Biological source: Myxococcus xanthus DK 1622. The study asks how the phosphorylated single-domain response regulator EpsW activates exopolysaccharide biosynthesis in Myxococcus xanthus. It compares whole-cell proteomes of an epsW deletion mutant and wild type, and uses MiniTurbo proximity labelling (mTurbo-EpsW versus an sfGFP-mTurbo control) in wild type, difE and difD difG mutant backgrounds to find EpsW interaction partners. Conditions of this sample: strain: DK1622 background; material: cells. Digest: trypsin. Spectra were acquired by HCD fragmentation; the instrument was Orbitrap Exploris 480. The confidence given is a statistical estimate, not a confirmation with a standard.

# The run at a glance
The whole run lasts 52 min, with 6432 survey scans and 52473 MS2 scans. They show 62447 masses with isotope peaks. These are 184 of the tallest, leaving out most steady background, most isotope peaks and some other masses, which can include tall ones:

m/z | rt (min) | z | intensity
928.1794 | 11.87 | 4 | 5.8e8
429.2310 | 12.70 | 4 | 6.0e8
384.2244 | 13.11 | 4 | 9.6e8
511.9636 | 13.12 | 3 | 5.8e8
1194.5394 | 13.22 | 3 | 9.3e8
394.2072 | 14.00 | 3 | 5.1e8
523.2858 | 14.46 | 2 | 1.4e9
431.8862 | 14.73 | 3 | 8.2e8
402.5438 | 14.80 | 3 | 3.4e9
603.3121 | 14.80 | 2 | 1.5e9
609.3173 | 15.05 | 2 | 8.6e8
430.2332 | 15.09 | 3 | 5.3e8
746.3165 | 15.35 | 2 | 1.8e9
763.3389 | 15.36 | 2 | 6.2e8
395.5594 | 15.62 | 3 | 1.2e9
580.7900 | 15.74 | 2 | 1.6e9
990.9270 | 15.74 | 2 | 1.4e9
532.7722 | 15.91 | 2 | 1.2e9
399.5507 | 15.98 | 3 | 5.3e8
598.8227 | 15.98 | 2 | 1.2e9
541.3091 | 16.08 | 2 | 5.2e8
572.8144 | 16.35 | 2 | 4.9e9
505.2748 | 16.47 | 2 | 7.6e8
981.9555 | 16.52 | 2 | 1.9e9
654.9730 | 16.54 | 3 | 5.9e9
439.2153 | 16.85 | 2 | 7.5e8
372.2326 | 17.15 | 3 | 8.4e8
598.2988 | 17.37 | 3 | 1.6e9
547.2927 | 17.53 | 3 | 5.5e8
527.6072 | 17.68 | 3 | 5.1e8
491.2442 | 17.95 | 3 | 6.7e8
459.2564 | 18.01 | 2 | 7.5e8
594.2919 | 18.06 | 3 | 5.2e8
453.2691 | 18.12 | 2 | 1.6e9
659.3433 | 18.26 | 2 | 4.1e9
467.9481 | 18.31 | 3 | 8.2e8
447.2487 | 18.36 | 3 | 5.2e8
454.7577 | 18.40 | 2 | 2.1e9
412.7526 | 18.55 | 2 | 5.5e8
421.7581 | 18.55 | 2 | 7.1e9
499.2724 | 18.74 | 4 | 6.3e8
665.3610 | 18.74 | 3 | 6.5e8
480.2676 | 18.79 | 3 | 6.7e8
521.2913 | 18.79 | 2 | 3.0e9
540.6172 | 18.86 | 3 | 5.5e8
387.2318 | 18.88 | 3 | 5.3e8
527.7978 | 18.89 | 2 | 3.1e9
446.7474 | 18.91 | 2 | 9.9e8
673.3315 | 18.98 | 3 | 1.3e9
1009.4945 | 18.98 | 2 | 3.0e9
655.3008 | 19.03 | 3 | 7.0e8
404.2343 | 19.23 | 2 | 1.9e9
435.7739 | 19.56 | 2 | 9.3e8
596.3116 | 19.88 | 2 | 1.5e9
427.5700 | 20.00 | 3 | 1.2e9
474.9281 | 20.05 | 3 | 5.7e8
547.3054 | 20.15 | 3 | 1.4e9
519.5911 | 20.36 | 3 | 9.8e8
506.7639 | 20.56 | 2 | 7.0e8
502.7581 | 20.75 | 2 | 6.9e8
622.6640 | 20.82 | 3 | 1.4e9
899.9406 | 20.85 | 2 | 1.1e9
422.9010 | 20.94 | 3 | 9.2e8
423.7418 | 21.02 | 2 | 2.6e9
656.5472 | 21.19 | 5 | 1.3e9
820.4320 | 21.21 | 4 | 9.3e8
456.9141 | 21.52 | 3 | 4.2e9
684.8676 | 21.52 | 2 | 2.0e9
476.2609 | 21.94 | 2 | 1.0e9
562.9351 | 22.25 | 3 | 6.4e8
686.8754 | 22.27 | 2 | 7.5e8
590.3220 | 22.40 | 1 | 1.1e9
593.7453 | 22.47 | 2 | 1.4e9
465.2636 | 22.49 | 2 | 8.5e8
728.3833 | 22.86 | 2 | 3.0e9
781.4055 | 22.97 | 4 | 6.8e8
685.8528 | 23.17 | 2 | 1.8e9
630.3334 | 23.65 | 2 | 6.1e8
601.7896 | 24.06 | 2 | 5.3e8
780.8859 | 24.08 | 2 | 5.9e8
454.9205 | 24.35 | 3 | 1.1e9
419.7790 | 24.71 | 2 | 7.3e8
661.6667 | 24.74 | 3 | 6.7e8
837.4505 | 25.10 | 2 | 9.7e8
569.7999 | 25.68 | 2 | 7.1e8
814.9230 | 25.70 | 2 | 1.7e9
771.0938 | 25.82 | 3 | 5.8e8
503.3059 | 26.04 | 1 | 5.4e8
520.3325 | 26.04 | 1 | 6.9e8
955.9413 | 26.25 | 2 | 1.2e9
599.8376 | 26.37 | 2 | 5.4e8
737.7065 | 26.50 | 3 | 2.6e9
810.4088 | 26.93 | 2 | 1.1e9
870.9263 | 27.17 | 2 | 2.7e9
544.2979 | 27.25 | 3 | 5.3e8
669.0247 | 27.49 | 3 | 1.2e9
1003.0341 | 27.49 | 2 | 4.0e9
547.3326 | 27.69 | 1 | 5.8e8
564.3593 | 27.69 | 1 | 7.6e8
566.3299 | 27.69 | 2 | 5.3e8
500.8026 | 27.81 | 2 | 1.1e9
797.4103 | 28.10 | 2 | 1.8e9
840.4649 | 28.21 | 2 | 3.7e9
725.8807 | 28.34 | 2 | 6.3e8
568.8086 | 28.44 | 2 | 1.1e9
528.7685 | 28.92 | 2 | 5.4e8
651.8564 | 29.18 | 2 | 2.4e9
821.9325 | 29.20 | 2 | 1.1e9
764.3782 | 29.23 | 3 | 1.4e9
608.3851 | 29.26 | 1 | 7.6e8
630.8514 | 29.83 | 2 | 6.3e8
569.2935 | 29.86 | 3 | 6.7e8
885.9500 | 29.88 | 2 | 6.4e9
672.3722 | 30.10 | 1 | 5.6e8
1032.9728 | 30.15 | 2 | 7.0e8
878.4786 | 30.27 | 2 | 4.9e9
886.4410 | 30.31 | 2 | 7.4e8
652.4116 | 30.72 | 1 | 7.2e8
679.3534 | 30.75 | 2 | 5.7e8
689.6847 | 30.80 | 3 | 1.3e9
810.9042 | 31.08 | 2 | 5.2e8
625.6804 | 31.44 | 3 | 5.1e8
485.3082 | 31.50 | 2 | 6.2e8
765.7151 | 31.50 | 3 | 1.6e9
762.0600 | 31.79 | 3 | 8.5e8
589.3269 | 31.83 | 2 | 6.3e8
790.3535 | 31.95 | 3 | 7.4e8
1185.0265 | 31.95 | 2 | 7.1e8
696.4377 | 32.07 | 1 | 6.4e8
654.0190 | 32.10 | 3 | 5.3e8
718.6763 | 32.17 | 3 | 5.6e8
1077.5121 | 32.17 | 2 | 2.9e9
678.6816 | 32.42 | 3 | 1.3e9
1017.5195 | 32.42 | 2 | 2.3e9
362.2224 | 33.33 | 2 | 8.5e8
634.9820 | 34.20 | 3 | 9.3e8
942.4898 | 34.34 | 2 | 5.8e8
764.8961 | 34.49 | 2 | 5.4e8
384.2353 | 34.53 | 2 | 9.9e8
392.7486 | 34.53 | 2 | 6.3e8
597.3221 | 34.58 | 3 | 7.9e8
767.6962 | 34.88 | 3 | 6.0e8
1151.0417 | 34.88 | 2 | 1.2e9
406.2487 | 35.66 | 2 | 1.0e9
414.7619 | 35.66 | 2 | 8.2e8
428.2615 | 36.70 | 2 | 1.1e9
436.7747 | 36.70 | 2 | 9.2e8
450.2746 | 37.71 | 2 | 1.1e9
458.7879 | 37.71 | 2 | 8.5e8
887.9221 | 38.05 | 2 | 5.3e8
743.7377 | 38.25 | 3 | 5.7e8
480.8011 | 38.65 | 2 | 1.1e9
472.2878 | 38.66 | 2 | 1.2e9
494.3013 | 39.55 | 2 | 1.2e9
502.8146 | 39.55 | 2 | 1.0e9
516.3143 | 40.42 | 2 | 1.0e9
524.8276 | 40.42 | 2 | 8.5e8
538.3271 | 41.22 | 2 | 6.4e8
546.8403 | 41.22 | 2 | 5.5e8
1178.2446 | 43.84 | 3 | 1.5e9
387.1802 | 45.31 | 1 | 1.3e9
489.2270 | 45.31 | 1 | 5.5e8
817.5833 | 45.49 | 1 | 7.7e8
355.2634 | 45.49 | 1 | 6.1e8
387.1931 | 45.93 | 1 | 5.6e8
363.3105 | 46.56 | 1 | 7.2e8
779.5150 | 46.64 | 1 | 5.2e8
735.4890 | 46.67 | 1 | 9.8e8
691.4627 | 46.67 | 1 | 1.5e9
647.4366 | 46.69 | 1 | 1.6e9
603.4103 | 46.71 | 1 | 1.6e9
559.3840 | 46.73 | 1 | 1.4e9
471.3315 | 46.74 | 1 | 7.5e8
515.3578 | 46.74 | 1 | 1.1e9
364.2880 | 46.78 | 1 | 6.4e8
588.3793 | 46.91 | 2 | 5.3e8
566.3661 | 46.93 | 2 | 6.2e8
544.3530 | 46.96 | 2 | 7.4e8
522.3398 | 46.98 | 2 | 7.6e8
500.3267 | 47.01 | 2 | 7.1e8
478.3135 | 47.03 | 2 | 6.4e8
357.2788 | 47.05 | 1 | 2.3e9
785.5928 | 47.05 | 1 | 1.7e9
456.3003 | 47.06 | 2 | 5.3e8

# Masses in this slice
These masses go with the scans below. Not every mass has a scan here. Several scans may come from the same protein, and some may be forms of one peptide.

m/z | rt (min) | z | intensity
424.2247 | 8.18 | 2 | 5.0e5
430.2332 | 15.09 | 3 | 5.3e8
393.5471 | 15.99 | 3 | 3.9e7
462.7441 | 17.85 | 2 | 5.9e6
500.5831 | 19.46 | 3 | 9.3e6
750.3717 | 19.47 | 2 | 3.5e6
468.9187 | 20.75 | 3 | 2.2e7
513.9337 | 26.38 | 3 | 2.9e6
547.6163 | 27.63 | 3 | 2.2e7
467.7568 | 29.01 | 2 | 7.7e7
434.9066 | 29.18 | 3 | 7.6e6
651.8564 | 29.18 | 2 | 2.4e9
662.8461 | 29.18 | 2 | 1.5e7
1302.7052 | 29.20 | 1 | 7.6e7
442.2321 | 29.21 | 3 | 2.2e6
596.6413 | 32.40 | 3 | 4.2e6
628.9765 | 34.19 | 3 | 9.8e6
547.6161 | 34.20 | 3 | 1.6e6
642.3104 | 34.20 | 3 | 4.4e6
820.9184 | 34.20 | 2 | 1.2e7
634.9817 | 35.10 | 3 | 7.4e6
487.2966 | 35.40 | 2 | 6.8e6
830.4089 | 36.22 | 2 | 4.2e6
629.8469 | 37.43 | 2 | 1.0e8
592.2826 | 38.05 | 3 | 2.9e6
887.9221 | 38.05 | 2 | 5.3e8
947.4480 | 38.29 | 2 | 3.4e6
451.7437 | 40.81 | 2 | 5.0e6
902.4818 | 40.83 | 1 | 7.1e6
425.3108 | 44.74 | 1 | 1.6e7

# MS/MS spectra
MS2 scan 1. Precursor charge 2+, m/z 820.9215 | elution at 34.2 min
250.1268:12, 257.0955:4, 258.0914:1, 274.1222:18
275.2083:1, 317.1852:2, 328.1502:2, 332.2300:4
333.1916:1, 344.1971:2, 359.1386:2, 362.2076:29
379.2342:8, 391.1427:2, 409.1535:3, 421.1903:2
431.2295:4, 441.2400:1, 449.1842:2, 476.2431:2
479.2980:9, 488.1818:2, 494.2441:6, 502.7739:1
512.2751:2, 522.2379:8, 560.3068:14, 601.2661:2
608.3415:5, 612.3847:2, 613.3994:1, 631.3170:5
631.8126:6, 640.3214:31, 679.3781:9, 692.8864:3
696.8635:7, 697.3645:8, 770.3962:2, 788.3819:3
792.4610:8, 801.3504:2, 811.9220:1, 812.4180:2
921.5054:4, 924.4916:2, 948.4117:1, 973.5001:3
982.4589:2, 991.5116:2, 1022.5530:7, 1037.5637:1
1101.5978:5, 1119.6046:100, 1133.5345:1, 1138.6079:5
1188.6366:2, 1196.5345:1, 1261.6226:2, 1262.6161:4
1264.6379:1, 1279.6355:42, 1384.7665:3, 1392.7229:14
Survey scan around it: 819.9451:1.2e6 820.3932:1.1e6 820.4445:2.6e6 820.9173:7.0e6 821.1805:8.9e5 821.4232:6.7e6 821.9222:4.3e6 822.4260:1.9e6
Peak labels: 1119.6046 is y10, 1279.6355 is y11, 640.3214 is y11++, 362.2076 is b3, 274.1222 is internal-IC(cam), 560.3068 is y10++, 1392.7229 is y12, 679.3781 is y6, 479.2980 is y4, 522.2379 is b4, 792.4610 is y7, 697.3645 is y12++ iso1, 696.8635 is y12++, 1022.5530 is y9, 631.8126 is y11-NH3++, 494.2441 is a4, 631.3170 is y11-H2O++, 608.3415 is y5, 1101.5978 is y10-H2O, 921.5054 is y8, 332.2300 is y3, 1262.6161 is y11-NH3, 812.4180 is prec-H2O++ iso1, 344.1971 is b3-H2O, 421.1903 is internal-FIC(cam), 770.3962 is y13++, 1261.6226 is y11-H2O, 488.1818 is internal-C(cam)PTE, 512.2751 is internal-PTEIA, 359.1386 is internal-C(cam)PT, 328.1502 is internal-PTE, 258.0914 is internal-C(cam)P, 275.2083 is y2, 811.9220 is prec-H2O++, 333.1916 is internal-FGK, 502.7739 is y9-H2O++
Top candidate: TFIC(cam)PTEIAEFGKK (prob. 0.99)
From: Alkyl hydroperoxide reductase C (ahpC, Q1DC07)

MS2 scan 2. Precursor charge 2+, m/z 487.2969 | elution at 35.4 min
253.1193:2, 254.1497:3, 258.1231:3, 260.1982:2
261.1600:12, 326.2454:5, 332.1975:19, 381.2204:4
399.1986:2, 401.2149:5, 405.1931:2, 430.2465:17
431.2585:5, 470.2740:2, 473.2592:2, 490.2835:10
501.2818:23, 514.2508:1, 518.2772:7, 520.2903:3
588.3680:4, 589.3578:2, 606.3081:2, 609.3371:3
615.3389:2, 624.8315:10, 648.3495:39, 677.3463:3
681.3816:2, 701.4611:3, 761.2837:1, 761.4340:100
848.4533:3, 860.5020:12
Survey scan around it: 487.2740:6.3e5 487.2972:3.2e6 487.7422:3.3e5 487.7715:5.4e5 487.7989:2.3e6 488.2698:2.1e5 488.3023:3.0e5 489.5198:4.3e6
Peak labels: 761.4340 is y6, 648.3495 is y5, 501.2818 is y4, 332.1975 is internal-LFA, 430.2465 is y3, 860.5020 is y7, 261.1600 is internal-LF, 518.2772 is internal-LFAW, 326.2454 is b3, 381.2204 is y6++, 258.1231 is internal-AW, 405.1931 is internal-FAW
Top candidate: LVLFAWPK (prob. 0.99)
From: Alkyl hydroperoxide reductase C (ahpC, Q1DC07)

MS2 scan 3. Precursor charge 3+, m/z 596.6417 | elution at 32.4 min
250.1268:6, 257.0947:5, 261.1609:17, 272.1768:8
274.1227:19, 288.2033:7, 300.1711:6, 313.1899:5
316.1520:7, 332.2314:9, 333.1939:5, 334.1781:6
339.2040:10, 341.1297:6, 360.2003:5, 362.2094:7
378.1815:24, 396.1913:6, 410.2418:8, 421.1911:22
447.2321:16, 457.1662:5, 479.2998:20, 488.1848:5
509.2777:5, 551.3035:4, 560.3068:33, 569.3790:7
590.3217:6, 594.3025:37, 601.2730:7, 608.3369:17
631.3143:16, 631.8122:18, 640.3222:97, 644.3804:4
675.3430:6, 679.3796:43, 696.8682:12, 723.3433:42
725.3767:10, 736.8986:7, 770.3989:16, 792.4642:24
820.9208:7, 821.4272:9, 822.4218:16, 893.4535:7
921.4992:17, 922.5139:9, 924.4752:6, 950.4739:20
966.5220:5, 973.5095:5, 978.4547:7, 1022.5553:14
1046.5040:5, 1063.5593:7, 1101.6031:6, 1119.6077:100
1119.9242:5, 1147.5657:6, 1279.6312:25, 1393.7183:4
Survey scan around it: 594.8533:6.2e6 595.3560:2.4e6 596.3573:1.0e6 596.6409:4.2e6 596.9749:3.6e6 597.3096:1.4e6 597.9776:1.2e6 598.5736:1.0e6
Relative to scan 1, this peptide measures about 147.07 Da heavier. Recurring here: scan 1's y8, y9, y10, y10++, y11, y11++, y12++ and y13++. Shifted by that mass: scan 1's b3 to 509.2777 (b4 here).
Peak labels: 1119.6077 is y10, 640.3222 is y11++, 679.3796 is y6, 560.3068 is y10++, 1279.6312 is y11, 378.1815 is b3-H2O, 792.4642 is y7, 421.1911 is internal-FIC(cam), 479.2998 is y4, 274.1227 is internal-IC(cam), 631.8122 is y11-NH3++, 261.1609 is internal-FI, 921.4992 is y8, 608.3369 is y5, 631.3143 is y11-H2O++, 770.3989 is y13++, 1022.5553 is y9, 696.8682 is y12++, 821.4272 is y14++ iso1, 332.2314 is y3, 362.2094 is internal-TFI, 820.9208 is y14++, 1101.6031 is y10-H2O, 396.1913 is b3, 488.1848 is internal-C(cam)PTE, 333.1939 is internal-FGK, 509.2777 is b4, 551.3035 is y10-H2O++
Top candidate: FTFIC(cam)PTEIAEFGKK (prob. 0.99)
From: Alkyl hydroperoxide reductase C (ahpC, Q1DC07)

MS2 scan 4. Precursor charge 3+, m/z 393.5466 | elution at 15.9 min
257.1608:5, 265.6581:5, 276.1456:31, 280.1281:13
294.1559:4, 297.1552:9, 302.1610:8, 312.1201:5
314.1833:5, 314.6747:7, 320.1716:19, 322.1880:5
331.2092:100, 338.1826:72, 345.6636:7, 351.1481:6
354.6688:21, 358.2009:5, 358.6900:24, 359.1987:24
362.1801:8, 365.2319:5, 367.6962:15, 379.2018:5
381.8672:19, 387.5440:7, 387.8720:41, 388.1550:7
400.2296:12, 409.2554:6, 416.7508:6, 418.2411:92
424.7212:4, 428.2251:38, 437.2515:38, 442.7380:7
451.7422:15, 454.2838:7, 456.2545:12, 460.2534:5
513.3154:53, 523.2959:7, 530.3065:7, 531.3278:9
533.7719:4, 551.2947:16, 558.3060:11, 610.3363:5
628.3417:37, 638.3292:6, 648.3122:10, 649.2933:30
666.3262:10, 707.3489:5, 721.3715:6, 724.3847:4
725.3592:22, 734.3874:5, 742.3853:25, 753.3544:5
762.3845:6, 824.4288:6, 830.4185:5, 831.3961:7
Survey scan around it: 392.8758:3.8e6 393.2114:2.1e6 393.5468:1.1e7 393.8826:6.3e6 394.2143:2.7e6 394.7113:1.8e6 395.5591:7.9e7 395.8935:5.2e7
Peak labels: 331.2092 is y3, 338.1826 is b3, 513.3154 is y5, 387.8720 is prec-NH3+++, 437.2515 is b4, 628.3417 is y6, 649.2933 is b6-NH3, 742.3853 is y7, 725.3592 is y7-NH3, 320.1716 is b3-H2O, 551.2947 is b5, 400.2296 is y4, 666.3262 is b6, 648.3122 is b6-H2O, 314.6747 is y6++, 523.2959 is a5, 387.5440 is prec-H2O+++, 831.3961 is b8-NH3, 638.3292 is a6, 762.3845 is b7-NH3, 409.2554 is a4, 824.4288 is y8-NH3, 257.1608 is y5++, 314.1833 is y3-NH3, 830.4185 is b8-H2O, 610.3363 is y6-H2O, 424.7212 is b8++
Top candidate: HVTVNDLS(-h2o)VGR (prob. 0.45) or HVTVND(-h2o)LSVGR (prob. 0.05)
The doubt is over which residue is modified.
From: Alkyl hydroperoxide reductase C (ahpC, Q1DC07), if the peptide is right

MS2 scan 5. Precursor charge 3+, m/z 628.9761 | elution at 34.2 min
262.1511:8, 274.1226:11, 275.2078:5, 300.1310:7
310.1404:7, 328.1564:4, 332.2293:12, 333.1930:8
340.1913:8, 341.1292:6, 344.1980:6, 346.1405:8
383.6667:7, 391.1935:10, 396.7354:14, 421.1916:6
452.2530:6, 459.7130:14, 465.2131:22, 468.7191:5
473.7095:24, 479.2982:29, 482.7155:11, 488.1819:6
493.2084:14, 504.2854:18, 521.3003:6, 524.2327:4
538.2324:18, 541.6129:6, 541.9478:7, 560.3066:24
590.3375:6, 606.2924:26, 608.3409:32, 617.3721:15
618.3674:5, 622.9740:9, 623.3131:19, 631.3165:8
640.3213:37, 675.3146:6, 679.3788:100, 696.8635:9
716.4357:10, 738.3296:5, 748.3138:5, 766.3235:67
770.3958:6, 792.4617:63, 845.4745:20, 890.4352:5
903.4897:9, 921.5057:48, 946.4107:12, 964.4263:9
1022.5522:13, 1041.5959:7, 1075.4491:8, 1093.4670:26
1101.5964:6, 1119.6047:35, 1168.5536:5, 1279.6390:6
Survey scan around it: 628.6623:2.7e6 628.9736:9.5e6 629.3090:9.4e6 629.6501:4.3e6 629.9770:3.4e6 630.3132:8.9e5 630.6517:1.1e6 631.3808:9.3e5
Against scan 3, this peptide measures about 97.00 Da heavier. Shared peaks include scan 3's y8, y9, y10, y10++, y11, y11++, y12++ and y13++. Moved by the same mass: scan 3's b4 to 606.2924 (b5 here).
Peak labels: 679.3788 is y6, 766.3235 is b6, 792.4617 is y7, 921.5057 is y8, 640.3213 is y11++, 1119.6047 is y10, 608.3409 is y5, 479.2982 is y4, 1093.4670 is b9, 606.2924 is b5, 560.3066 is y10++, 465.2131 is a4, 623.3131 is prec-H2O+++ iso1, 396.7354 is y7++, 493.2084 is b4, 1022.5522 is y9, 332.2293 is y3, 946.4107 is b8-H2O, 274.1226 is internal-IC(cam), 622.9740 is prec-H2O+++, 964.4263 is b8, 903.4897 is y8-H2O, 696.8635 is y12++, 333.1930 is internal-FGK, 1075.4491 is b9-H2O, 631.3165 is y11-H2O++, 346.1405 is b3, 340.1913 is y6++, 541.9478 is y14+++ iso1, 344.1980 is internal-T(-h2o)FI, 541.6129 is y14+++, 488.1819 is internal-C(cam)PTE, 770.3958 is y13++, 421.1916 is internal-FIC(cam), 452.2530 is y8-H2O++, 1101.5964 is y10-H2O, 1279.6390 is y11, 738.3296 is a6, 275.2078 is y2, 748.3138 is b6-H2O
Top candidate: DFT(-h2o)FIC(cam)PTEIAEFGKK (prob. 0.55) or D(-h2o)FTFIC(cam)PTEIAEFGKK (prob. 0.30)
The doubt is over which residue is modified.
From: Alkyl hydroperoxide reductase C (ahpC, Q1DC07)

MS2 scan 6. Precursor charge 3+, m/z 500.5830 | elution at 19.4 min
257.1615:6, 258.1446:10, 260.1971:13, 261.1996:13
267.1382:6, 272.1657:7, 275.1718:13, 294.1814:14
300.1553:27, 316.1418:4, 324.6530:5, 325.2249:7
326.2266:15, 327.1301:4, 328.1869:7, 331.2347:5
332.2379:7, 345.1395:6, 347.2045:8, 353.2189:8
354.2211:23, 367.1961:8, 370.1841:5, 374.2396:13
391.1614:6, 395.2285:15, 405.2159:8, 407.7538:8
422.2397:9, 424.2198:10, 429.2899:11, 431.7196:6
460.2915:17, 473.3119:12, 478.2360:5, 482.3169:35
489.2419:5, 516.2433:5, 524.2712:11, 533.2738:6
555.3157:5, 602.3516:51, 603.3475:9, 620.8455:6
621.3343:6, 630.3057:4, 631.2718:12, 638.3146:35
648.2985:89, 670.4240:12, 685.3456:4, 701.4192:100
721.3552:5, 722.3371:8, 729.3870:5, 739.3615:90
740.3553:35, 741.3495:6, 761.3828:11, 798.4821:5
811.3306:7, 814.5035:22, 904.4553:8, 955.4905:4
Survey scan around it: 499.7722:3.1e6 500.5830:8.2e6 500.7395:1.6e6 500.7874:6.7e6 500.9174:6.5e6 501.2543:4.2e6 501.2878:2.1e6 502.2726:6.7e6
Peak labels: 739.3615 is y6, 648.2985 is b5, 638.3146 is y5, 395.2285 is y3, 294.1814 is y2, 631.2718 is b5-NH3, 761.3828 is b6, 524.2712 is y4, 258.1446 is b2, 405.2159 is b3, 722.3371 is y6-NH3, 431.7196 is b7++, 533.2738 is b4, 391.1614 is internal-FQD, 267.1382 is b4++, 345.1395 is internal-TNE, 516.2433 is b4-NH3, 721.3552 is y6-H2O, 324.6530 is b5++, 370.1841 is y6++, 327.1301 is internal-TNE-H2O, 316.1418 is b5-NH3++
Top candidate: KEFQDITNETFK (prob. 0.99)
From: Alkyl hydroperoxide reductase C (ahpC, Q1DC07)

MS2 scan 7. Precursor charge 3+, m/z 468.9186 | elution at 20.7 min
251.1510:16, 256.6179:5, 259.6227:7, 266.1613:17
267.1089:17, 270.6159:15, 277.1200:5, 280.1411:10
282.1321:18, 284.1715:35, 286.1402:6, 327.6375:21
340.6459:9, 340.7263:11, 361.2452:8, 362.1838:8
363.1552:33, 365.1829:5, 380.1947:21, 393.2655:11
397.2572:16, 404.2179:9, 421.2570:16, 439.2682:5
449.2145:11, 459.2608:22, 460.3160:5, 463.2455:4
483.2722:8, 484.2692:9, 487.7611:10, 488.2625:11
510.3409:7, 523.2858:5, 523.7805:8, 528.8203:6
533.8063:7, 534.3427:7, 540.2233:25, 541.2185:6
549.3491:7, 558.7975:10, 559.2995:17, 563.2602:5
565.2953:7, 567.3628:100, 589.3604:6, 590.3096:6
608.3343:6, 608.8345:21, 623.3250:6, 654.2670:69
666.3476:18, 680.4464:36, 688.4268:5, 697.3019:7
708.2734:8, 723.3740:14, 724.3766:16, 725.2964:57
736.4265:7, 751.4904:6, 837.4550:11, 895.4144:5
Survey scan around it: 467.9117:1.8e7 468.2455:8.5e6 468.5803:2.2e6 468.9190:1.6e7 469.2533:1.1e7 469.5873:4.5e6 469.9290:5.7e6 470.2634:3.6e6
Peak labels: 567.3628 is y5, 654.2670 is b5, 725.2964 is b6, 680.4464 is y6, 284.1715 is y2, 363.1552 is b6++, 540.2233 is b4, 327.6375 is b5++, 380.1947 is b3, 267.1089 is b2, 266.1613 is y2-H2O, 251.1510 is internal-LH, 421.2570 is internal-GILH, 397.2572 is y3, 270.6159 is b4++, 340.7263 is y6++, 362.1838 is b3-H2O, 708.2734 is b6-NH3, 510.3409 is y4, 751.4904 is y7, 895.4144 is b8, 463.2455 is prec-NH3+++
Top candidate: HELC(cam)NALGILHK (prob. 0.99)
From: Alkyl hydroperoxide reductase C (ahpC, Q1DC07)
Likely also present: QAFEVLTK, 2+, precursor 468.26. Ions: 361.2452 is y3, 460.3160 is y4, 589.3604 is y5, 736.4265 is y6

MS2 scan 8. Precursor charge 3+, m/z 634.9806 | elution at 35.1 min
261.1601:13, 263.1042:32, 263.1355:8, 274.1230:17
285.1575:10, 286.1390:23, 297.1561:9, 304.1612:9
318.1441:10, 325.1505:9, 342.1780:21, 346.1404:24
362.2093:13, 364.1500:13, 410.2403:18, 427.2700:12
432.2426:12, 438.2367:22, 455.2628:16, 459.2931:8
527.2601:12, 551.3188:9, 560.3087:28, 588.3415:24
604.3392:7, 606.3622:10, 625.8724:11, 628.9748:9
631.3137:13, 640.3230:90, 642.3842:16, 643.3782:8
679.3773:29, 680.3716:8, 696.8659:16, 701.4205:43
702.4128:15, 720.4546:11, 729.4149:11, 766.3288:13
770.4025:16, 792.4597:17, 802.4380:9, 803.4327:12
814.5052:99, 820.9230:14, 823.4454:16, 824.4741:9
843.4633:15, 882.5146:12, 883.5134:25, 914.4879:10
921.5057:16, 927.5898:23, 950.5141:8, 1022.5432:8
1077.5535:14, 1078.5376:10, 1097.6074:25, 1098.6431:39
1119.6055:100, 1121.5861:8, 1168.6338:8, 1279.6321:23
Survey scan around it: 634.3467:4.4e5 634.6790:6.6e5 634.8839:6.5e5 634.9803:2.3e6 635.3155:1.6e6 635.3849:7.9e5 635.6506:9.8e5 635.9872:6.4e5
Compared with scan 3, this peptide measures about 115.02 Da heavier. Shared peaks include that scan's y9, y10, y10++, y11, y11++, y12++, y13++ and y14++.
Peak labels: 1119.6055 is y10, 640.3230 is y11++, 263.1042 is b2, 679.3773 is y6, 560.3087 is y10++, 346.1404 is b3-H2O, 1279.6321 is y11, 792.4597 is y7, 921.5057 is y8, 696.8659 is y12++, 770.4025 is y13++, 820.9230 is y14++, 364.1500 is b3, 631.3137 is y11-H2O++, 362.2093 is internal-TFI, 766.3288 is b6-H2O, 628.9748 is prec-H2O+++, 1022.5432 is y9
Top candidate: DFTFIC(cam)PTEIAEFGKK (prob. 0.99)
From: Alkyl hydroperoxide reductase C (ahpC, Q1DC07)
Likely also present: GLGNILLEQALK, 2+, precursor 634.88. Ions: 342.1780 is b4, 455.2628 is b5, 459.2931 is y4, 701.4205 is y6, 814.5052 is y7, 927.5898 is y8

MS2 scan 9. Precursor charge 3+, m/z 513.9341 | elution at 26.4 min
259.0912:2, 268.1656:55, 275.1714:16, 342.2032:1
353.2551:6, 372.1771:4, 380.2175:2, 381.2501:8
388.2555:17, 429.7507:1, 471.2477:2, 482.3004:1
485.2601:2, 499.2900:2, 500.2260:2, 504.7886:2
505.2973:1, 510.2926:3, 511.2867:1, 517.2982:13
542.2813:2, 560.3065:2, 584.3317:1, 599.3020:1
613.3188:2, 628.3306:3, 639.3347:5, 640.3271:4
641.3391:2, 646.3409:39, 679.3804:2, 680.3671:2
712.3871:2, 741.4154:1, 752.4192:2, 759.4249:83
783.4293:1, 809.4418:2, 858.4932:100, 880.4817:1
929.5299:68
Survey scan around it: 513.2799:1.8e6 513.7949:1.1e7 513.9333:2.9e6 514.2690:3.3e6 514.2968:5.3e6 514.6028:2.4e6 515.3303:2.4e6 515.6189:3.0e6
Relative to scan 1, the neutral mass is about 101.05 Da lighter. Shared peaks include that scan's y6, y10++ and y11++.
Peak labels: 640.3271 is y11++, 679.3804 is y6, 500.2260 is b4-H2O, 560.3065 is y10++
Top candidate: FIC(cam)PTEIAEFGKK (prob. 0.60)
From: Alkyl hydroperoxide reductase C (ahpC, Q1DC07), if the peptide is right

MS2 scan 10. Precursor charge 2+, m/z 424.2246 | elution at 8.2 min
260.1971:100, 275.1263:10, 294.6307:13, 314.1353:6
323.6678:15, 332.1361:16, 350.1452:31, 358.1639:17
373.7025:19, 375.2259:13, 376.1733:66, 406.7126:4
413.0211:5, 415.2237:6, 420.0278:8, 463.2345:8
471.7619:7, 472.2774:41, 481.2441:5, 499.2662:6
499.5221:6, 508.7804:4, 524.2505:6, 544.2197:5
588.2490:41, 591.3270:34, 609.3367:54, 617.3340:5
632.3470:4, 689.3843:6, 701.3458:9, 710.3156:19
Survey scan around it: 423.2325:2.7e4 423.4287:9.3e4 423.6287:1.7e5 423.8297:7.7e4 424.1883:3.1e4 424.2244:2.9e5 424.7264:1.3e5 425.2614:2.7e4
Peak labels: 260.1971 is y2, 376.1733 is b3, 609.3367 is y5, 472.2774 is y4, 588.2490 is b5, 591.3270 is y5-H2O, 350.1452 is internal-HPD, 373.7025 is y6++, 358.1639 is b3-H2O, 375.2259 is y3, 294.6307 is b5++, 275.1263 is internal-HH, 463.2345 is internal-HPDL, 415.2237 is prec-H2O++
Top candidate: THHPDLK (prob. 0.99)
From: Alkyl hydroperoxide reductase C (ahpC, Q1DC07)

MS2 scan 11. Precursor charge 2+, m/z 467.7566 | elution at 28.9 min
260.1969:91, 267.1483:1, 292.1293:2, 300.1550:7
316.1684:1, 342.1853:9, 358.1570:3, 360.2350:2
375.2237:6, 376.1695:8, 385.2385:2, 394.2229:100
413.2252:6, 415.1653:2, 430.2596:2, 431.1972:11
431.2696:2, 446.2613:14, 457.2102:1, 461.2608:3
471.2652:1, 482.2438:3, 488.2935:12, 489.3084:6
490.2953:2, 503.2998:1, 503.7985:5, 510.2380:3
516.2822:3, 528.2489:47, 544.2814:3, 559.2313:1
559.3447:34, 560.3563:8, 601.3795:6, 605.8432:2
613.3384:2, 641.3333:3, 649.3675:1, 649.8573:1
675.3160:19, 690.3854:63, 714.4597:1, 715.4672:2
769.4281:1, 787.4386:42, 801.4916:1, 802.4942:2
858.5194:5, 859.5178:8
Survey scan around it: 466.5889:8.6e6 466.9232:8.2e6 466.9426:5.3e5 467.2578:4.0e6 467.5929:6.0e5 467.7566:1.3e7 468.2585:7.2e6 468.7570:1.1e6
Peak labels: 394.2229 is y7++, 260.1969 is y2, 690.3854 is y6, 528.2489 is internal-PMLAD, 787.4386 is y7, 559.3447 is y5, 675.3160 is b6, 446.2613 is y4, 431.1972 is internal-MLAD, 342.1853 is internal-PML, 376.1695 is b3, 300.1550 is internal-LAD, 413.2252 is internal-PMLA, 375.2237 is y3, 641.3333 is internal-PMLADI, 358.1570 is b3-H2O, 316.1684 is internal-MLA, 769.4281 is y7-H2O
Top candidate: FPMLADIK (prob. 0.50) or FPMLADLK (prob. 0.50)
The I/L forms fit the peaks equally well.
From: Alkyl hydroperoxide reductase C (ahpC, Q1DC07)

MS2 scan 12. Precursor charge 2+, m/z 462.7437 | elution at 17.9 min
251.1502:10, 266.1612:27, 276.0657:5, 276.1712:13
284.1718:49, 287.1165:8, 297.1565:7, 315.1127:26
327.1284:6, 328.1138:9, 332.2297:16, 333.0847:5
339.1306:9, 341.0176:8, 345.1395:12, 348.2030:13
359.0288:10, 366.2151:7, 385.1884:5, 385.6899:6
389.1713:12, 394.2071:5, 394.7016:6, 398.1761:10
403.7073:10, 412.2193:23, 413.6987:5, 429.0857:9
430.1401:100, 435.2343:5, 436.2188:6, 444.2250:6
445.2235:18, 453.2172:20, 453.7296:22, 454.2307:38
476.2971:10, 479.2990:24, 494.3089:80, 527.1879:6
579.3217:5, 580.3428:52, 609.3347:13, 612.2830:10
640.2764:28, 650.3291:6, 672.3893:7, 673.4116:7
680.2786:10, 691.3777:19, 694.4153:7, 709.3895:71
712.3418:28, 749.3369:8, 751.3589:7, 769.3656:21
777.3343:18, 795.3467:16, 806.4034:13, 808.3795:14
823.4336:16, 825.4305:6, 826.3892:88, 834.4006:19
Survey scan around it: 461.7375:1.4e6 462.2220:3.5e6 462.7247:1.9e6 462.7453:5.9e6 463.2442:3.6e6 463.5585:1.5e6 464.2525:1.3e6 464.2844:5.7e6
Peak labels: 709.3895 is y6, 580.3428 is y5, 454.2307 is prec-NH3++, 479.2990 is y4, 412.2193 is y7++, 691.3777 is y6-H2O, 823.4336 is y7, 332.2297 is y3, 806.4034 is y7-NH3, 345.1395 is b3, 403.7073 is y7-NH3++, 328.1138 is b3-NH3, 327.1284 is b3-H2O
Top candidate: TNETFKGK (prob. 0.99)
From: Alkyl hydroperoxide reductase C (ahpC, Q1DC07)

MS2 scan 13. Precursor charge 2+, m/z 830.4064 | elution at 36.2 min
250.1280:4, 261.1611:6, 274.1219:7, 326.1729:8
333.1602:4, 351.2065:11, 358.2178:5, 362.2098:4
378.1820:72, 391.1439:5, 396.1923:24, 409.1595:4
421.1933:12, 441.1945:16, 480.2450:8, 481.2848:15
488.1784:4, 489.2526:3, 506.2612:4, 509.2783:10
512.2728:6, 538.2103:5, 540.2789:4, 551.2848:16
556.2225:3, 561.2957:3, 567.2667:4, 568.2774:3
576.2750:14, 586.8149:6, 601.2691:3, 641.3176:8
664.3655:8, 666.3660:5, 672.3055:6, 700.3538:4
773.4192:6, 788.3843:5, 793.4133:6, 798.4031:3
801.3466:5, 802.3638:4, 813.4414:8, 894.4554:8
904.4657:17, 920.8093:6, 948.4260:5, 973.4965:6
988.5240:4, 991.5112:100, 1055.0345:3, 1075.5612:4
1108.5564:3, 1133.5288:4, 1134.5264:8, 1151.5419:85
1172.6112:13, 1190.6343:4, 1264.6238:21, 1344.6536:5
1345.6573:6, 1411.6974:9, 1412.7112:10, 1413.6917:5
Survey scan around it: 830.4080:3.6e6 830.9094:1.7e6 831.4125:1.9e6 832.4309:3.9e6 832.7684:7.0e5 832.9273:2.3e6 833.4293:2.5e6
Against scan 3, this peptide measures about 128.11 Da lighter. The peaks in common include that scan's b3 and b4. Shifted by that mass: scan 3's y6 to 551.2848 (y5 here), y7 to 664.3655 (y6 here), y9 to 894.4554 (y8 here), y10 to 991.5112 (y9 here), y11 to 1151.5419 (y10 here).
Peak labels: 991.5112 is y9, 1151.5419 is y10, 378.1820 is b3-H2O, 396.1923 is b3, 1264.6238 is y11, 551.2848 is y5, 481.2848 is a4, 576.2750 is y10++, 421.1933 is internal-FIC(cam), 351.2065 is y3, 1412.7112 is y12 iso1, 509.2783 is b4, 1411.6974 is y12, 664.3655 is y6, 480.2450 is y4, 894.4554 is y8, 1134.5264 is y10-NH3, 641.3176 is internal-PTEIAE, 274.1219 is internal-IC(cam), 973.4965 is y9-H2O, 793.4133 is y7, 512.2728 is internal-PTEIA, 261.1611 is internal-FI, 362.2098 is internal-TFI, 1133.5288 is y10-H2O, 567.2667 is y10-H2O++, 488.1784 is internal-C(cam)PTE
Top candidate: FTFIC(cam)PTEIAEFGK (prob. 0.99)
From: Alkyl hydroperoxide reductase C (ahpC, Q1DC07)

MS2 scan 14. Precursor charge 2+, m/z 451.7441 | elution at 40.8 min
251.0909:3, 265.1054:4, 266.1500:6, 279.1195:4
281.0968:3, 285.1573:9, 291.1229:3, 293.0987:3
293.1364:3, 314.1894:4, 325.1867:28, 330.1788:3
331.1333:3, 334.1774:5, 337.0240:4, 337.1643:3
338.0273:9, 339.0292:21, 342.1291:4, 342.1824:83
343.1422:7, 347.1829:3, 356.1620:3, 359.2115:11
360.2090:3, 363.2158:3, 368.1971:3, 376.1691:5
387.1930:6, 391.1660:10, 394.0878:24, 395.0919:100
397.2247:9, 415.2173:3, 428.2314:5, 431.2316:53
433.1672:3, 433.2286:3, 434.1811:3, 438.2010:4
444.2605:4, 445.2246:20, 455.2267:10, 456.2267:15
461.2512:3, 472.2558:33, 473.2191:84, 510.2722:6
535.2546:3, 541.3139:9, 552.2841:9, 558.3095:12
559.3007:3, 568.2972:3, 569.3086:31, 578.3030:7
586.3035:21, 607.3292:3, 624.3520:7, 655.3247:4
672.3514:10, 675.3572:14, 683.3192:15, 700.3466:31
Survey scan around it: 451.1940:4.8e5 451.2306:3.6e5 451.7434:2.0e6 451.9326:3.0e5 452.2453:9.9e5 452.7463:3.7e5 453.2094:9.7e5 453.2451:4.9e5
Peak labels: 473.2191 is internal-PFPM, 342.1824 is internal-PFP, 431.2316 is y4, 472.2558 is b4, 569.3086 is b5, 700.3466 is b6, 325.1867 is b3, 586.3035 is internal-PFPML, 683.3192 is b6-NH3, 675.3572 is y6, 455.2267 is b4-NH3, 672.3514 is a6, 552.2841 is b5-NH3, 541.3139 is a5, 578.3030 is y5, 334.1774 is y3, 376.1691 is internal-FPM, 444.2605 is a4
Top candidate: NLPFPMLA (prob. 0.98)
From: Alkyl hydroperoxide reductase C (ahpC, Q1DC07)

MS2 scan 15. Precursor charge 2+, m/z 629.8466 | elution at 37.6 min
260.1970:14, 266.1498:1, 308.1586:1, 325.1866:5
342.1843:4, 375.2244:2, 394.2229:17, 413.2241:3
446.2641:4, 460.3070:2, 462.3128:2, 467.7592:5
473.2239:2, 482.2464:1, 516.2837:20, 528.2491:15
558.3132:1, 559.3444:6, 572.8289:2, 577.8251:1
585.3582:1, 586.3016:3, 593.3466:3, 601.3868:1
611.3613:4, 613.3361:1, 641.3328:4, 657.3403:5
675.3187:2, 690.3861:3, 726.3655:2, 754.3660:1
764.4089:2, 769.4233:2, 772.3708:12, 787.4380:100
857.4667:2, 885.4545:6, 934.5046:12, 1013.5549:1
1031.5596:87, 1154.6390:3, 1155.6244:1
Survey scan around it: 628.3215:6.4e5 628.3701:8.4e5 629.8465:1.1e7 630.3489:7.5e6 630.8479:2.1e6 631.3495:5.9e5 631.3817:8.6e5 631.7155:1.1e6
Peak labels: 787.4380 is y7, 1031.5596 is y9, 516.2837 is y9++, 394.2229 is y7++, 528.2491 is internal-PMLAD, 260.1970 is y2, 934.5046 is y8, 559.3444 is y5, 325.1866 is b3, 657.3403 is internal-PFPMLA, 467.7592 is y8++, 641.3328 is internal-PMLADI, 342.1843 is internal-PFP, 446.2641 is y4, 586.3016 is internal-PFPML, 690.3861 is y6, 413.2241 is internal-PMLA, 375.2244 is y3, 769.4233 is y7-H2O, 473.2239 is internal-PFPM, 572.8289 is y10++, 1013.5549 is y9-H2O, 308.1586 is b3-NH3
Top candidate: NLPFPMLADIK (prob. 0.50) or NLPFPMLADLK (prob. 0.50)
The I/L forms fit the peaks equally well.
From: Alkyl hydroperoxide reductase C (ahpC, Q1DC07)

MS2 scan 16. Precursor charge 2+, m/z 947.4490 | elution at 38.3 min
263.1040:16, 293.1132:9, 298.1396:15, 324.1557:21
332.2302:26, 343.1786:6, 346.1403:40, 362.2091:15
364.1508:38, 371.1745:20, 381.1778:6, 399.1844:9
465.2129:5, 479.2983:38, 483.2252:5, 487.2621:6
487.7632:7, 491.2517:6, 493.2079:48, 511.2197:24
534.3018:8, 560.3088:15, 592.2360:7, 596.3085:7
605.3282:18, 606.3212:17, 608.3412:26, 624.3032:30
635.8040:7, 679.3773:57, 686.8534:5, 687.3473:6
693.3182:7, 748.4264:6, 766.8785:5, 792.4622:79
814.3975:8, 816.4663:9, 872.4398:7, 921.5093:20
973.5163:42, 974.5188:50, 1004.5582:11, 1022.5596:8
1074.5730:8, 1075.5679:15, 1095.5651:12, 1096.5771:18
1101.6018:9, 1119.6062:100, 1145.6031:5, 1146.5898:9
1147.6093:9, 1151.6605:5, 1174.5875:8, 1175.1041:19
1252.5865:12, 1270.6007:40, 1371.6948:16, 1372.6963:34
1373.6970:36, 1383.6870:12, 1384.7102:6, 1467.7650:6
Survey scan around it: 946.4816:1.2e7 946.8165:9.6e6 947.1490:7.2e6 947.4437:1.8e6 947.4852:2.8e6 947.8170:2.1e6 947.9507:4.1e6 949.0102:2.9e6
Relative to scan 8, the neutral mass is about 9.04 Da lighter. The peaks in common include scan 8's b2, b3, y6, y7, y8, y9, y10 and y10++. Shifted by that mass, divided by the ion's charge: that scan's y11 to 1270.6007, y11++ to 635.8040.
Peak labels: 1119.6062 is y10, 792.4622 is y7, 679.3773 is y6, 493.2079 is b4-H2O, 1270.6007 is y11, 346.1403 is b3-H2O, 479.2983 is y4, 364.1508 is b3, 624.3032 is b5, 332.2302 is y3, 608.3412 is y5, 511.2197 is b4, 921.5093 is y8, 263.1040 is b2, 362.2091 is internal-TFI, 560.3088 is y10++, 1383.6870 is y12, 1252.5865 is y11-H2O, 1101.6018 is y10-H2O, 1022.5596 is y9, 635.8040 is y11++, 596.3085 is a5, 483.2252 is a4
Top candidate: DFTFIC(triox)PTEIAEFGKK (prob. 0.90)
From: Alkyl hydroperoxide reductase C (ahpC, Q1DC07)

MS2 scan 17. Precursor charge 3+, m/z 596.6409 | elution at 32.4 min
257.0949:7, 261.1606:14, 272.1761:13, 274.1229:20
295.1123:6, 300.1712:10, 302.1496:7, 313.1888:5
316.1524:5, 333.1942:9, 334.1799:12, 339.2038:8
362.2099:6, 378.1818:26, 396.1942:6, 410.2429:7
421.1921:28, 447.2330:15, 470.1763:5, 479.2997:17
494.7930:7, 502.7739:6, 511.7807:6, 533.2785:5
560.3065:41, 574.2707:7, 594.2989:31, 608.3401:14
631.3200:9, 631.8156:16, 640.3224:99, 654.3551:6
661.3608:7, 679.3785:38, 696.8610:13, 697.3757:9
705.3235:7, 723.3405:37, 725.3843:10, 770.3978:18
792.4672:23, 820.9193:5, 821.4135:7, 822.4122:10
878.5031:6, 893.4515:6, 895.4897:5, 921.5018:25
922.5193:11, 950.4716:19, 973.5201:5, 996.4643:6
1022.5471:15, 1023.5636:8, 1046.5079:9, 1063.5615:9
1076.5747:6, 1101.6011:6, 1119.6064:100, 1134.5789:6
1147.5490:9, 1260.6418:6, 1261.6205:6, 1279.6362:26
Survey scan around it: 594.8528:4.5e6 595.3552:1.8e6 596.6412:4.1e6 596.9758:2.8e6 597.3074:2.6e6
The same precursor as scan 3 and at about the same time. Shared peaks include that scan's y9, y10, y10++, y11, y11++, y12++, y13++ and y14++.
Peak labels: 1119.6064 is y10, 640.3224 is y11++, 560.3065 is y10++, 679.3785 is y6, 421.1921 is internal-FIC(cam), 378.1818 is b3-H2O, 1279.6362 is y11, 921.5018 is y8, 792.4672 is y7, 274.1229 is internal-IC(cam), 770.3978 is y13++, 479.2997 is y4, 631.8156 is y11-NH3++, 1022.5471 is y9, 261.1606 is internal-FI, 608.3401 is y5, 696.8610 is y12++, 631.3200 is y11-H2O++, 333.1942 is internal-FGK, 661.3608 is y6-H2O, 821.4135 is b14++, 362.2099 is internal-TFI, 1101.6011 is y10-H2O, 996.4643 is b8, 1261.6205 is y11-H2O, 396.1942 is b3, 502.7739 is y9-H2O++, 511.7807 is y9++, 820.9193 is y14++
Top candidate: FTFIC(cam)PTEIAEFGKK (prob. 0.99)
From: Alkyl hydroperoxide reductase C (ahpC, Q1DC07)

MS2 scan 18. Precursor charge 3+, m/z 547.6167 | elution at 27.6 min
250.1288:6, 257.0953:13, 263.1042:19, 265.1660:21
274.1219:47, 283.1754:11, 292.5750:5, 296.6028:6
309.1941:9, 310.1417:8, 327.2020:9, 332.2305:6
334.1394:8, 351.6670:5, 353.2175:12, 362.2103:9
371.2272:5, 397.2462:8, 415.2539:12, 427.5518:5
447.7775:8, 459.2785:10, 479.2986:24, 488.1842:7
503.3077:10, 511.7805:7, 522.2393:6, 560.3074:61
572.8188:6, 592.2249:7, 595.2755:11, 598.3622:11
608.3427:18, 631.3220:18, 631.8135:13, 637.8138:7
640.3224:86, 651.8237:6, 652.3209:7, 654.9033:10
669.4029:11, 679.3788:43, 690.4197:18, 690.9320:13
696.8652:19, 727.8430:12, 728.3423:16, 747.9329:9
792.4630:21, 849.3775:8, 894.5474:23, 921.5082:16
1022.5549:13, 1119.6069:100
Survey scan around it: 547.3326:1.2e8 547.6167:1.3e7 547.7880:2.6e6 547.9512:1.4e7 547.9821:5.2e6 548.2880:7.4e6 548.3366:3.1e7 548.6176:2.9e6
The same neutral mass as scan 1, in a different charge state, but 7 min earlier. Shared peaks include that scan's y6, y7, y8, y9, y10, y10++, y11++ and y12++.
Peak labels: 1119.6069 is y10, 640.3224 is y11++, 560.3074 is y10++, 274.1219 is internal-IC(cam), 679.3788 is y6, 479.2986 is y4, 792.4630 is y7, 696.8652 is y12++, 608.3427 is y5, 631.3220 is y11-H2O++, 921.5082 is y8, 631.8135 is y11-NH3++, 1022.5549 is y9, 362.2103 is b3, 849.3775 is b7, 334.1394 is internal-EFG, 488.1842 is internal-C(cam)PTE, 511.7805 is y9++, 522.2393 is b4, 332.2305 is y3
Top candidate: TFIC(cam)PTEIAEFGKK (prob. 0.99)
From: Alkyl hydroperoxide reductase C (ahpC, Q1DC07)

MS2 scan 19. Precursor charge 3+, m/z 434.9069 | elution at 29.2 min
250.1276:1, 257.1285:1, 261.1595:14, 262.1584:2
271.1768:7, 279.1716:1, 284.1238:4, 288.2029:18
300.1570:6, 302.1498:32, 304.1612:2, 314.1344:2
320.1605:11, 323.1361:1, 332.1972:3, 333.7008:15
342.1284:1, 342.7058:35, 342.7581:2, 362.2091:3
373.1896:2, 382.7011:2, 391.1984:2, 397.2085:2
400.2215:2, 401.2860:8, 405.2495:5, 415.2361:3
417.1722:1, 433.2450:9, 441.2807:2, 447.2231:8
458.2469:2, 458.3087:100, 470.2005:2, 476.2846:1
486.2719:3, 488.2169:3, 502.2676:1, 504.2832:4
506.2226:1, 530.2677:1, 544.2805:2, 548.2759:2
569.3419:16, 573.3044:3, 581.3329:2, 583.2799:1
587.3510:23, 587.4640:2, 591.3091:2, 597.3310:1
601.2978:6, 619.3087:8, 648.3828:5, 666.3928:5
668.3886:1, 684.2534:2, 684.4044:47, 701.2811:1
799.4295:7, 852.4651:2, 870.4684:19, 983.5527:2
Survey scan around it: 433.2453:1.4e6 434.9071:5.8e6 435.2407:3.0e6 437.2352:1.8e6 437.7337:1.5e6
Peak labels: 458.3087 is y4, 684.4044 is y6, 342.7058 is y6++, 302.1498 is b3-H2O, 587.3510 is y5, 870.4684 is y8, 288.2029 is y2, 569.3419 is y5-H2O, 333.7008 is y6-H2O++, 261.1595 is internal-FI, 320.1605 is b3, 433.2450 is b4, 447.2231 is internal-FIAD, 619.3087 is b6, 401.2860 is y3, 799.4295 is y7, 271.1768 is y2-NH3, 601.2978 is b6-H2O, 300.1570 is internal-IAD, 405.2495 is a4, 666.3928 is y6-H2O, 284.1238 is internal-ADP, 504.2832 is b5, 332.1972 is internal-FIA, 486.2719 is b5-H2O, 362.2091 is internal-TFI, 415.2361 is b4-H2O, 441.2807 is y4-NH3, 400.2215 is y7++, 852.4651 is y8-H2O, 983.5527 is y9, 397.2085 is internal-IADP, 342.1284 is internal-DPE, 476.2846 is a5
Top candidate: ATFIADPEGIIR (prob. 0.99)
From: Alkyl hydroperoxide reductase C (ahpC, Q1DC07)

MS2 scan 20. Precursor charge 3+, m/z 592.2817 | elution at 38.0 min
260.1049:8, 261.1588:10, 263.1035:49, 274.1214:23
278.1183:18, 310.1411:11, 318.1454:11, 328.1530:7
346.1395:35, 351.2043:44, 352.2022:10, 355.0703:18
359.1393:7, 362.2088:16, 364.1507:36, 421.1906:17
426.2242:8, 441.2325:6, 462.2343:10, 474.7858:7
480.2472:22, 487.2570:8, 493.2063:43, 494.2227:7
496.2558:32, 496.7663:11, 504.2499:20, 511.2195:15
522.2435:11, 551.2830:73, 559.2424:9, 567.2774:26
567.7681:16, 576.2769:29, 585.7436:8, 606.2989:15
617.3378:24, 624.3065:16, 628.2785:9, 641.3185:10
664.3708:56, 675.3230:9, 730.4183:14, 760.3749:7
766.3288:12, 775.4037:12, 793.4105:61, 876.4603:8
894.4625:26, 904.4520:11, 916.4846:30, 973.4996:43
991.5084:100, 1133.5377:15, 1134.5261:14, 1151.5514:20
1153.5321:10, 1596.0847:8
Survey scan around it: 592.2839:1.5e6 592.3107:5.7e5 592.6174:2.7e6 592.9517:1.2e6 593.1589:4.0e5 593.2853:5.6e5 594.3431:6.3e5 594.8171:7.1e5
Compared with scan 13, the neutral mass is about 115.03 Da heavier. Shared peaks include that scan's y4, y5, y6, y7, y8, y9, y10 and y10++. Moved by the same mass: scan 13's b3 to 511.2195 (b4 here), b4 to 624.3065 (b5 here).
Peak labels: 991.5084 is y9, 551.2830 is y5, 793.4105 is y7, 664.3708 is y6, 263.1035 is b2, 351.2043 is y3, 973.4996 is y9-H2O, 493.2063 is b4-H2O, 364.1507 is b3, 346.1395 is b3-H2O, 496.2558 is y9++, 576.2769 is y10++, 894.4625 is y8, 567.2774 is y10-H2O++, 274.1214 is internal-IC(cam), 480.2472 is y4, 1151.5514 is y10, 421.1906 is internal-FIC(cam), 624.3065 is b5, 567.7681 is y10-NH3++, 362.2088 is internal-TFI, 1133.5377 is y10-H2O, 511.2195 is b4, 606.2989 is b5-H2O, 1134.5261 is y10-NH3, 775.4037 is y7-H2O, 766.3288 is b6-H2O, 522.2435 is internal-TFIC(cam), 310.1411 is internal-PTE-H2O, 641.3185 is internal-PTEIAE, 261.1588 is internal-FI, 462.2343 is y4-H2O, 876.4603 is y8-H2O, 487.2570 is y9-H2O++, 328.1530 is internal-PTE, 359.1393 is internal-C(cam)PT, 441.2325 is internal-PTEI
Top candidate: DFTFIC(cam)PTEIAEFGK (prob. 0.99)
From: Alkyl hydroperoxide reductase C (ahpC, Q1DC07)

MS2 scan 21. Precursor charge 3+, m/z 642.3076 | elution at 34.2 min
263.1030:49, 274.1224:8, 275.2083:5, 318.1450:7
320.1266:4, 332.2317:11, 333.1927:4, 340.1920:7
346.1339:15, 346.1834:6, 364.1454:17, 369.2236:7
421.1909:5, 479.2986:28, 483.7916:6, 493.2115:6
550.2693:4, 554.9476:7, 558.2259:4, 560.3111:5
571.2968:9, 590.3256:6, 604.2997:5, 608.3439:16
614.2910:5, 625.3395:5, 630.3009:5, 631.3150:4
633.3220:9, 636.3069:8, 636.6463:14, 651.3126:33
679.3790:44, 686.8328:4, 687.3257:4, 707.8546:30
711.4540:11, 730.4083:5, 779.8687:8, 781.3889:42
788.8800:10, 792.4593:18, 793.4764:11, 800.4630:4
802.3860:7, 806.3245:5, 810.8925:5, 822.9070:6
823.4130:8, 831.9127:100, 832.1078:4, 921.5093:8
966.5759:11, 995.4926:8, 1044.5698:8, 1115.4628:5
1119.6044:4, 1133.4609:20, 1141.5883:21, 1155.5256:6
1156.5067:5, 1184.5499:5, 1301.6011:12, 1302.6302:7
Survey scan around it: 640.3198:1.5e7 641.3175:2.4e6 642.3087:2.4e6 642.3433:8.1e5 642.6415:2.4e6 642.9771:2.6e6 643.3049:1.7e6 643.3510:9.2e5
Compared with scan 8, the neutral mass is about 21.98 Da heavier. The peaks in common include that scan's b2, y6 and y7. Shifted by that mass, divided by the ion's charge: scan 8's y10 to 1141.5883, y10++ to 571.2968, y11++ to 651.3126, y12++ to 707.8546, y13++ to 781.3889.
Peak labels: 831.9127 is y14++, 263.1030 is b2, 679.3790 is y6, 781.3889 is y13++, 651.3126 is y11++, 707.8546 is y12++, 479.2986 is y4, 1141.5883 is y10, 1133.4609 is b9, 792.4593 is y7, 608.3439 is y5, 636.6463 is prec-H2O+++ iso1, 332.2317 is y3, 571.2968 is y10++, 274.1224 is internal-IC(cam), 636.3069 is prec-H2O+++, 823.4130 is y14-H2O++ iso1, 554.9476 is y14+++, 340.1920 is y6++, 822.9070 is y14-H2O++, 590.3256 is y5-H2O, 493.2115 is b4-H2O, 421.1909 is internal-FIC(cam), 275.2083 is y2, 333.1927 is internal-FGK
Top candidate: DFTFIC(cam)PTEIAEFGKK, carrying a sodium ion in place of a proton (+21.982 Da) at an undetermined site (prob. 0.90)
From: Alkyl hydroperoxide reductase C (ahpC, Q1DC07)

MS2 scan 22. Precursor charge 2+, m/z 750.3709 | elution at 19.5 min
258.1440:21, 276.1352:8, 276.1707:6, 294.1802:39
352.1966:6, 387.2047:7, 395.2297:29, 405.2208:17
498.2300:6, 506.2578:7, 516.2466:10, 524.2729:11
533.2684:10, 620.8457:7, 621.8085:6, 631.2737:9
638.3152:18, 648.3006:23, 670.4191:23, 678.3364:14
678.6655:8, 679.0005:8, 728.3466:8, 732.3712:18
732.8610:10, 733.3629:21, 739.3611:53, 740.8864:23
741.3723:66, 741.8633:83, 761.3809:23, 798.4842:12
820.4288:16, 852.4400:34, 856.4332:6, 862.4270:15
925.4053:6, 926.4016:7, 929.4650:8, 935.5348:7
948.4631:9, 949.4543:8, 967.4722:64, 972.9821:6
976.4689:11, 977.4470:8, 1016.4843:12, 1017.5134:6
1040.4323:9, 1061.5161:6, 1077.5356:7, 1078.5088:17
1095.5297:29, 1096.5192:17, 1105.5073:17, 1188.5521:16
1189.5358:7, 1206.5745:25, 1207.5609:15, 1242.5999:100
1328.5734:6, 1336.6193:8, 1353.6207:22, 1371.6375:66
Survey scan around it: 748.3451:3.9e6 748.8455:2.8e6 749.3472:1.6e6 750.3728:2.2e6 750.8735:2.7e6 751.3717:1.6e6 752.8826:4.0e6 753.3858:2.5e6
The same neutral mass as scan 6, in a different charge state and at about the same time. Shared peaks include scan 6's b4, b5, b6, y2, y3, y4, y5 and y6.
Peak labels: 1242.5999 is y10, 741.8633 is prec-NH3++, 1371.6375 is y11, 741.3723 is prec-H2O++, 967.4722 is y8, 739.3611 is y6, 294.1802 is y2, 852.4400 is y7, 1095.5297 is y9, 395.2297 is y3, 1206.5745 is b10, 761.3809 is b6, 648.3006 is b5, 1353.6207 is b11, 258.1440 is b2, 638.3152 is y5, 405.2208 is b3, 1078.5088 is y9-NH3, 1105.5073 is b9, 1188.5521 is b10-H2O, 862.4270 is b7, 524.2729 is y4, 976.4689 is b8, 533.2684 is b4, 516.2466 is b4-NH3, 631.2737 is b5-NH3, 949.4543 is y8-H2O, 1336.6193 is b11-NH3, 276.1352 is internal-FQ, 1189.5358 is b10-NH3, 506.2578 is y4-H2O, 387.2047 is b3-H2O, 1077.5356 is y9-H2O, 621.8085 is y10++, 276.1707 is y2-H2O
Top candidate: KEFQDITNETFK (prob. 0.99)
From: Alkyl hydroperoxide reductase C (ahpC, Q1DC07)

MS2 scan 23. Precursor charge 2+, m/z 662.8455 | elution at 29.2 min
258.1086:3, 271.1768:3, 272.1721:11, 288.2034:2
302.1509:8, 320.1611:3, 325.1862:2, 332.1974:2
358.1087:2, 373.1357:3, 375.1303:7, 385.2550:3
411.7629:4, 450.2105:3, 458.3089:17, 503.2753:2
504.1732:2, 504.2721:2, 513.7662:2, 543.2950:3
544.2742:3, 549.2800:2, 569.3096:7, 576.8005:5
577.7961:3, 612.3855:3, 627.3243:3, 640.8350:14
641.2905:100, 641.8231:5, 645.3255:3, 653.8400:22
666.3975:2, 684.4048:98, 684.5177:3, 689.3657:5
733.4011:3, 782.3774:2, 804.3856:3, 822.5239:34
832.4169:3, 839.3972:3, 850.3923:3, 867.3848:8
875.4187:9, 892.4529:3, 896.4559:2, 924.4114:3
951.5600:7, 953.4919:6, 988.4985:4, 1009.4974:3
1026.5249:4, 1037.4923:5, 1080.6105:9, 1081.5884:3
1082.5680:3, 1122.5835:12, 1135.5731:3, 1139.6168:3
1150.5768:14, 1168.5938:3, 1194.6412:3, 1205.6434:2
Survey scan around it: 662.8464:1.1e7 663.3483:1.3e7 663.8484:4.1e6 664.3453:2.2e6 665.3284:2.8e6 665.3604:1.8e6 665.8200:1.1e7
Relative to scan 19, this peptide measures about 21.98 Da heavier. The peaks in common include that scan's b3, y2, y4 and y6. Shifted by that mass: that scan's b6 to 641.2905, y8 to 892.4529.
Peak labels: 641.2905 is b6, 684.4048 is y6, 653.8400 is prec-H2O++, 458.3089 is y4, 1150.5768 is b11, 1122.5835 is a11, 875.4187 is y8-NH3, 302.1509 is b3-H2O, 867.3848 is b8, 576.8005 is y10++, 1037.4923 is b10, 988.4985 is y9-NH3, 804.3856 is y7-NH3, 271.1768 is y2-NH3, 1135.5731 is y10-NH3, 924.4114 is b9, 892.4529 is y8, 627.3243 is y11++, 1009.4974 is a10, 839.3972 is a8, 320.1611 is b3, 332.1974 is internal-FIA, 666.3975 is y6-H2O, 288.2034 is y2, 503.2753 is y9++
Top candidate: ATFIADPEGIIR with a sodium ion in place of a proton (+21.982 Da) (unlocalised) (prob. 0.90)
From: Alkyl hydroperoxide reductase C (ahpC, Q1DC07)

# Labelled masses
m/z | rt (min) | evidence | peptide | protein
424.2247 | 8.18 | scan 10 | THHPDLK | ahpC
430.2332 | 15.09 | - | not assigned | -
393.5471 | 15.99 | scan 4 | HVTVNDLS(-h2o)VGR (only a guess) | ahpC, if the peptide is right
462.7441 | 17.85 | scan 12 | TNETFKGK | ahpC
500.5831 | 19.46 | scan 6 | KEFQDITNETFK | ahpC
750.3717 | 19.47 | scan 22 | KEFQDITNETFK | ahpC
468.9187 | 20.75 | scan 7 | HELC(cam)NALGILHK | ahpC
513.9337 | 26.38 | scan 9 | FIC(cam)PTEIAEFGKK (uncertain) | ahpC, if the peptide is right
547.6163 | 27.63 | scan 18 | TFIC(cam)PTEIAEFGKK | ahpC
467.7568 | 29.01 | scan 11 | FPMLADIK (I or L uncertain) | ahpC
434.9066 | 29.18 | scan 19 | ATFIADPEGIIR | ahpC
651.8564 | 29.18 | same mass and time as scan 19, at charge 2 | ATFIADPEGIIR | ahpC
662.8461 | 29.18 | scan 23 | ATFIADPEGIIR, carrying a sodium ion in place of a proton (+21.982 Da) at an undetermined site | ahpC
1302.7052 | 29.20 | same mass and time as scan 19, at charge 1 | ATFIADPEGIIR | ahpC
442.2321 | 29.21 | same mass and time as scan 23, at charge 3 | ATFIADPEGIIR plus a sodium ion in place of a proton (+21.982 Da), site not determined | ahpC
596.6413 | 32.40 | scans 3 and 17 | FTFIC(cam)PTEIAEFGKK | ahpC
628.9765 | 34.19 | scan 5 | DFT(-h2o)FIC(cam)PTEIAEFGKK (site uncertain) | ahpC
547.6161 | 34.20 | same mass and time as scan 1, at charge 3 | TFIC(cam)PTEIAEFGKK | ahpC
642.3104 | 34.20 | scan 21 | DFTFIC(cam)PTEIAEFGKK + a sodium ion in place of a proton (+21.982 Da) (site open) | ahpC
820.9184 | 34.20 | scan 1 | TFIC(cam)PTEIAEFGKK | ahpC
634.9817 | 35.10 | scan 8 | DFTFIC(cam)PTEIAEFGKK | ahpC
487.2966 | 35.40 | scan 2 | LVLFAWPK | ahpC
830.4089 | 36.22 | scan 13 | FTFIC(cam)PTEIAEFGK | ahpC
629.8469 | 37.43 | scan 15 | NLPFPMLADIK (I or L uncertain) | ahpC
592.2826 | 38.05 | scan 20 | DFTFIC(cam)PTEIAEFGK | ahpC
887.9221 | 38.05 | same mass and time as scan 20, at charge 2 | DFTFIC(cam)PTEIAEFGK | ahpC
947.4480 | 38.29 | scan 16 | DFTFIC(triox)PTEIAEFGKK | ahpC
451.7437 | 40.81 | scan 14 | NLPFPMLA | ahpC
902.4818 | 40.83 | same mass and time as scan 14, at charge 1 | NLPFPMLA | ahpC
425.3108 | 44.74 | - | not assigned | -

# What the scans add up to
- Scans 1, 2, 3, 5, 6, 7, 8, 10, 11, 12, 13, 14, 15, 16, 17, 18, 19, 20, 21, 22 and 23: 14 peptides of Alkyl hydroperoxide reductase C (ahpC, Q1DC07). These scans cover residues 23-36, 38-61, 88-117 and 125-136 of its 184 residues. Scans 4 and 9 may belong here too.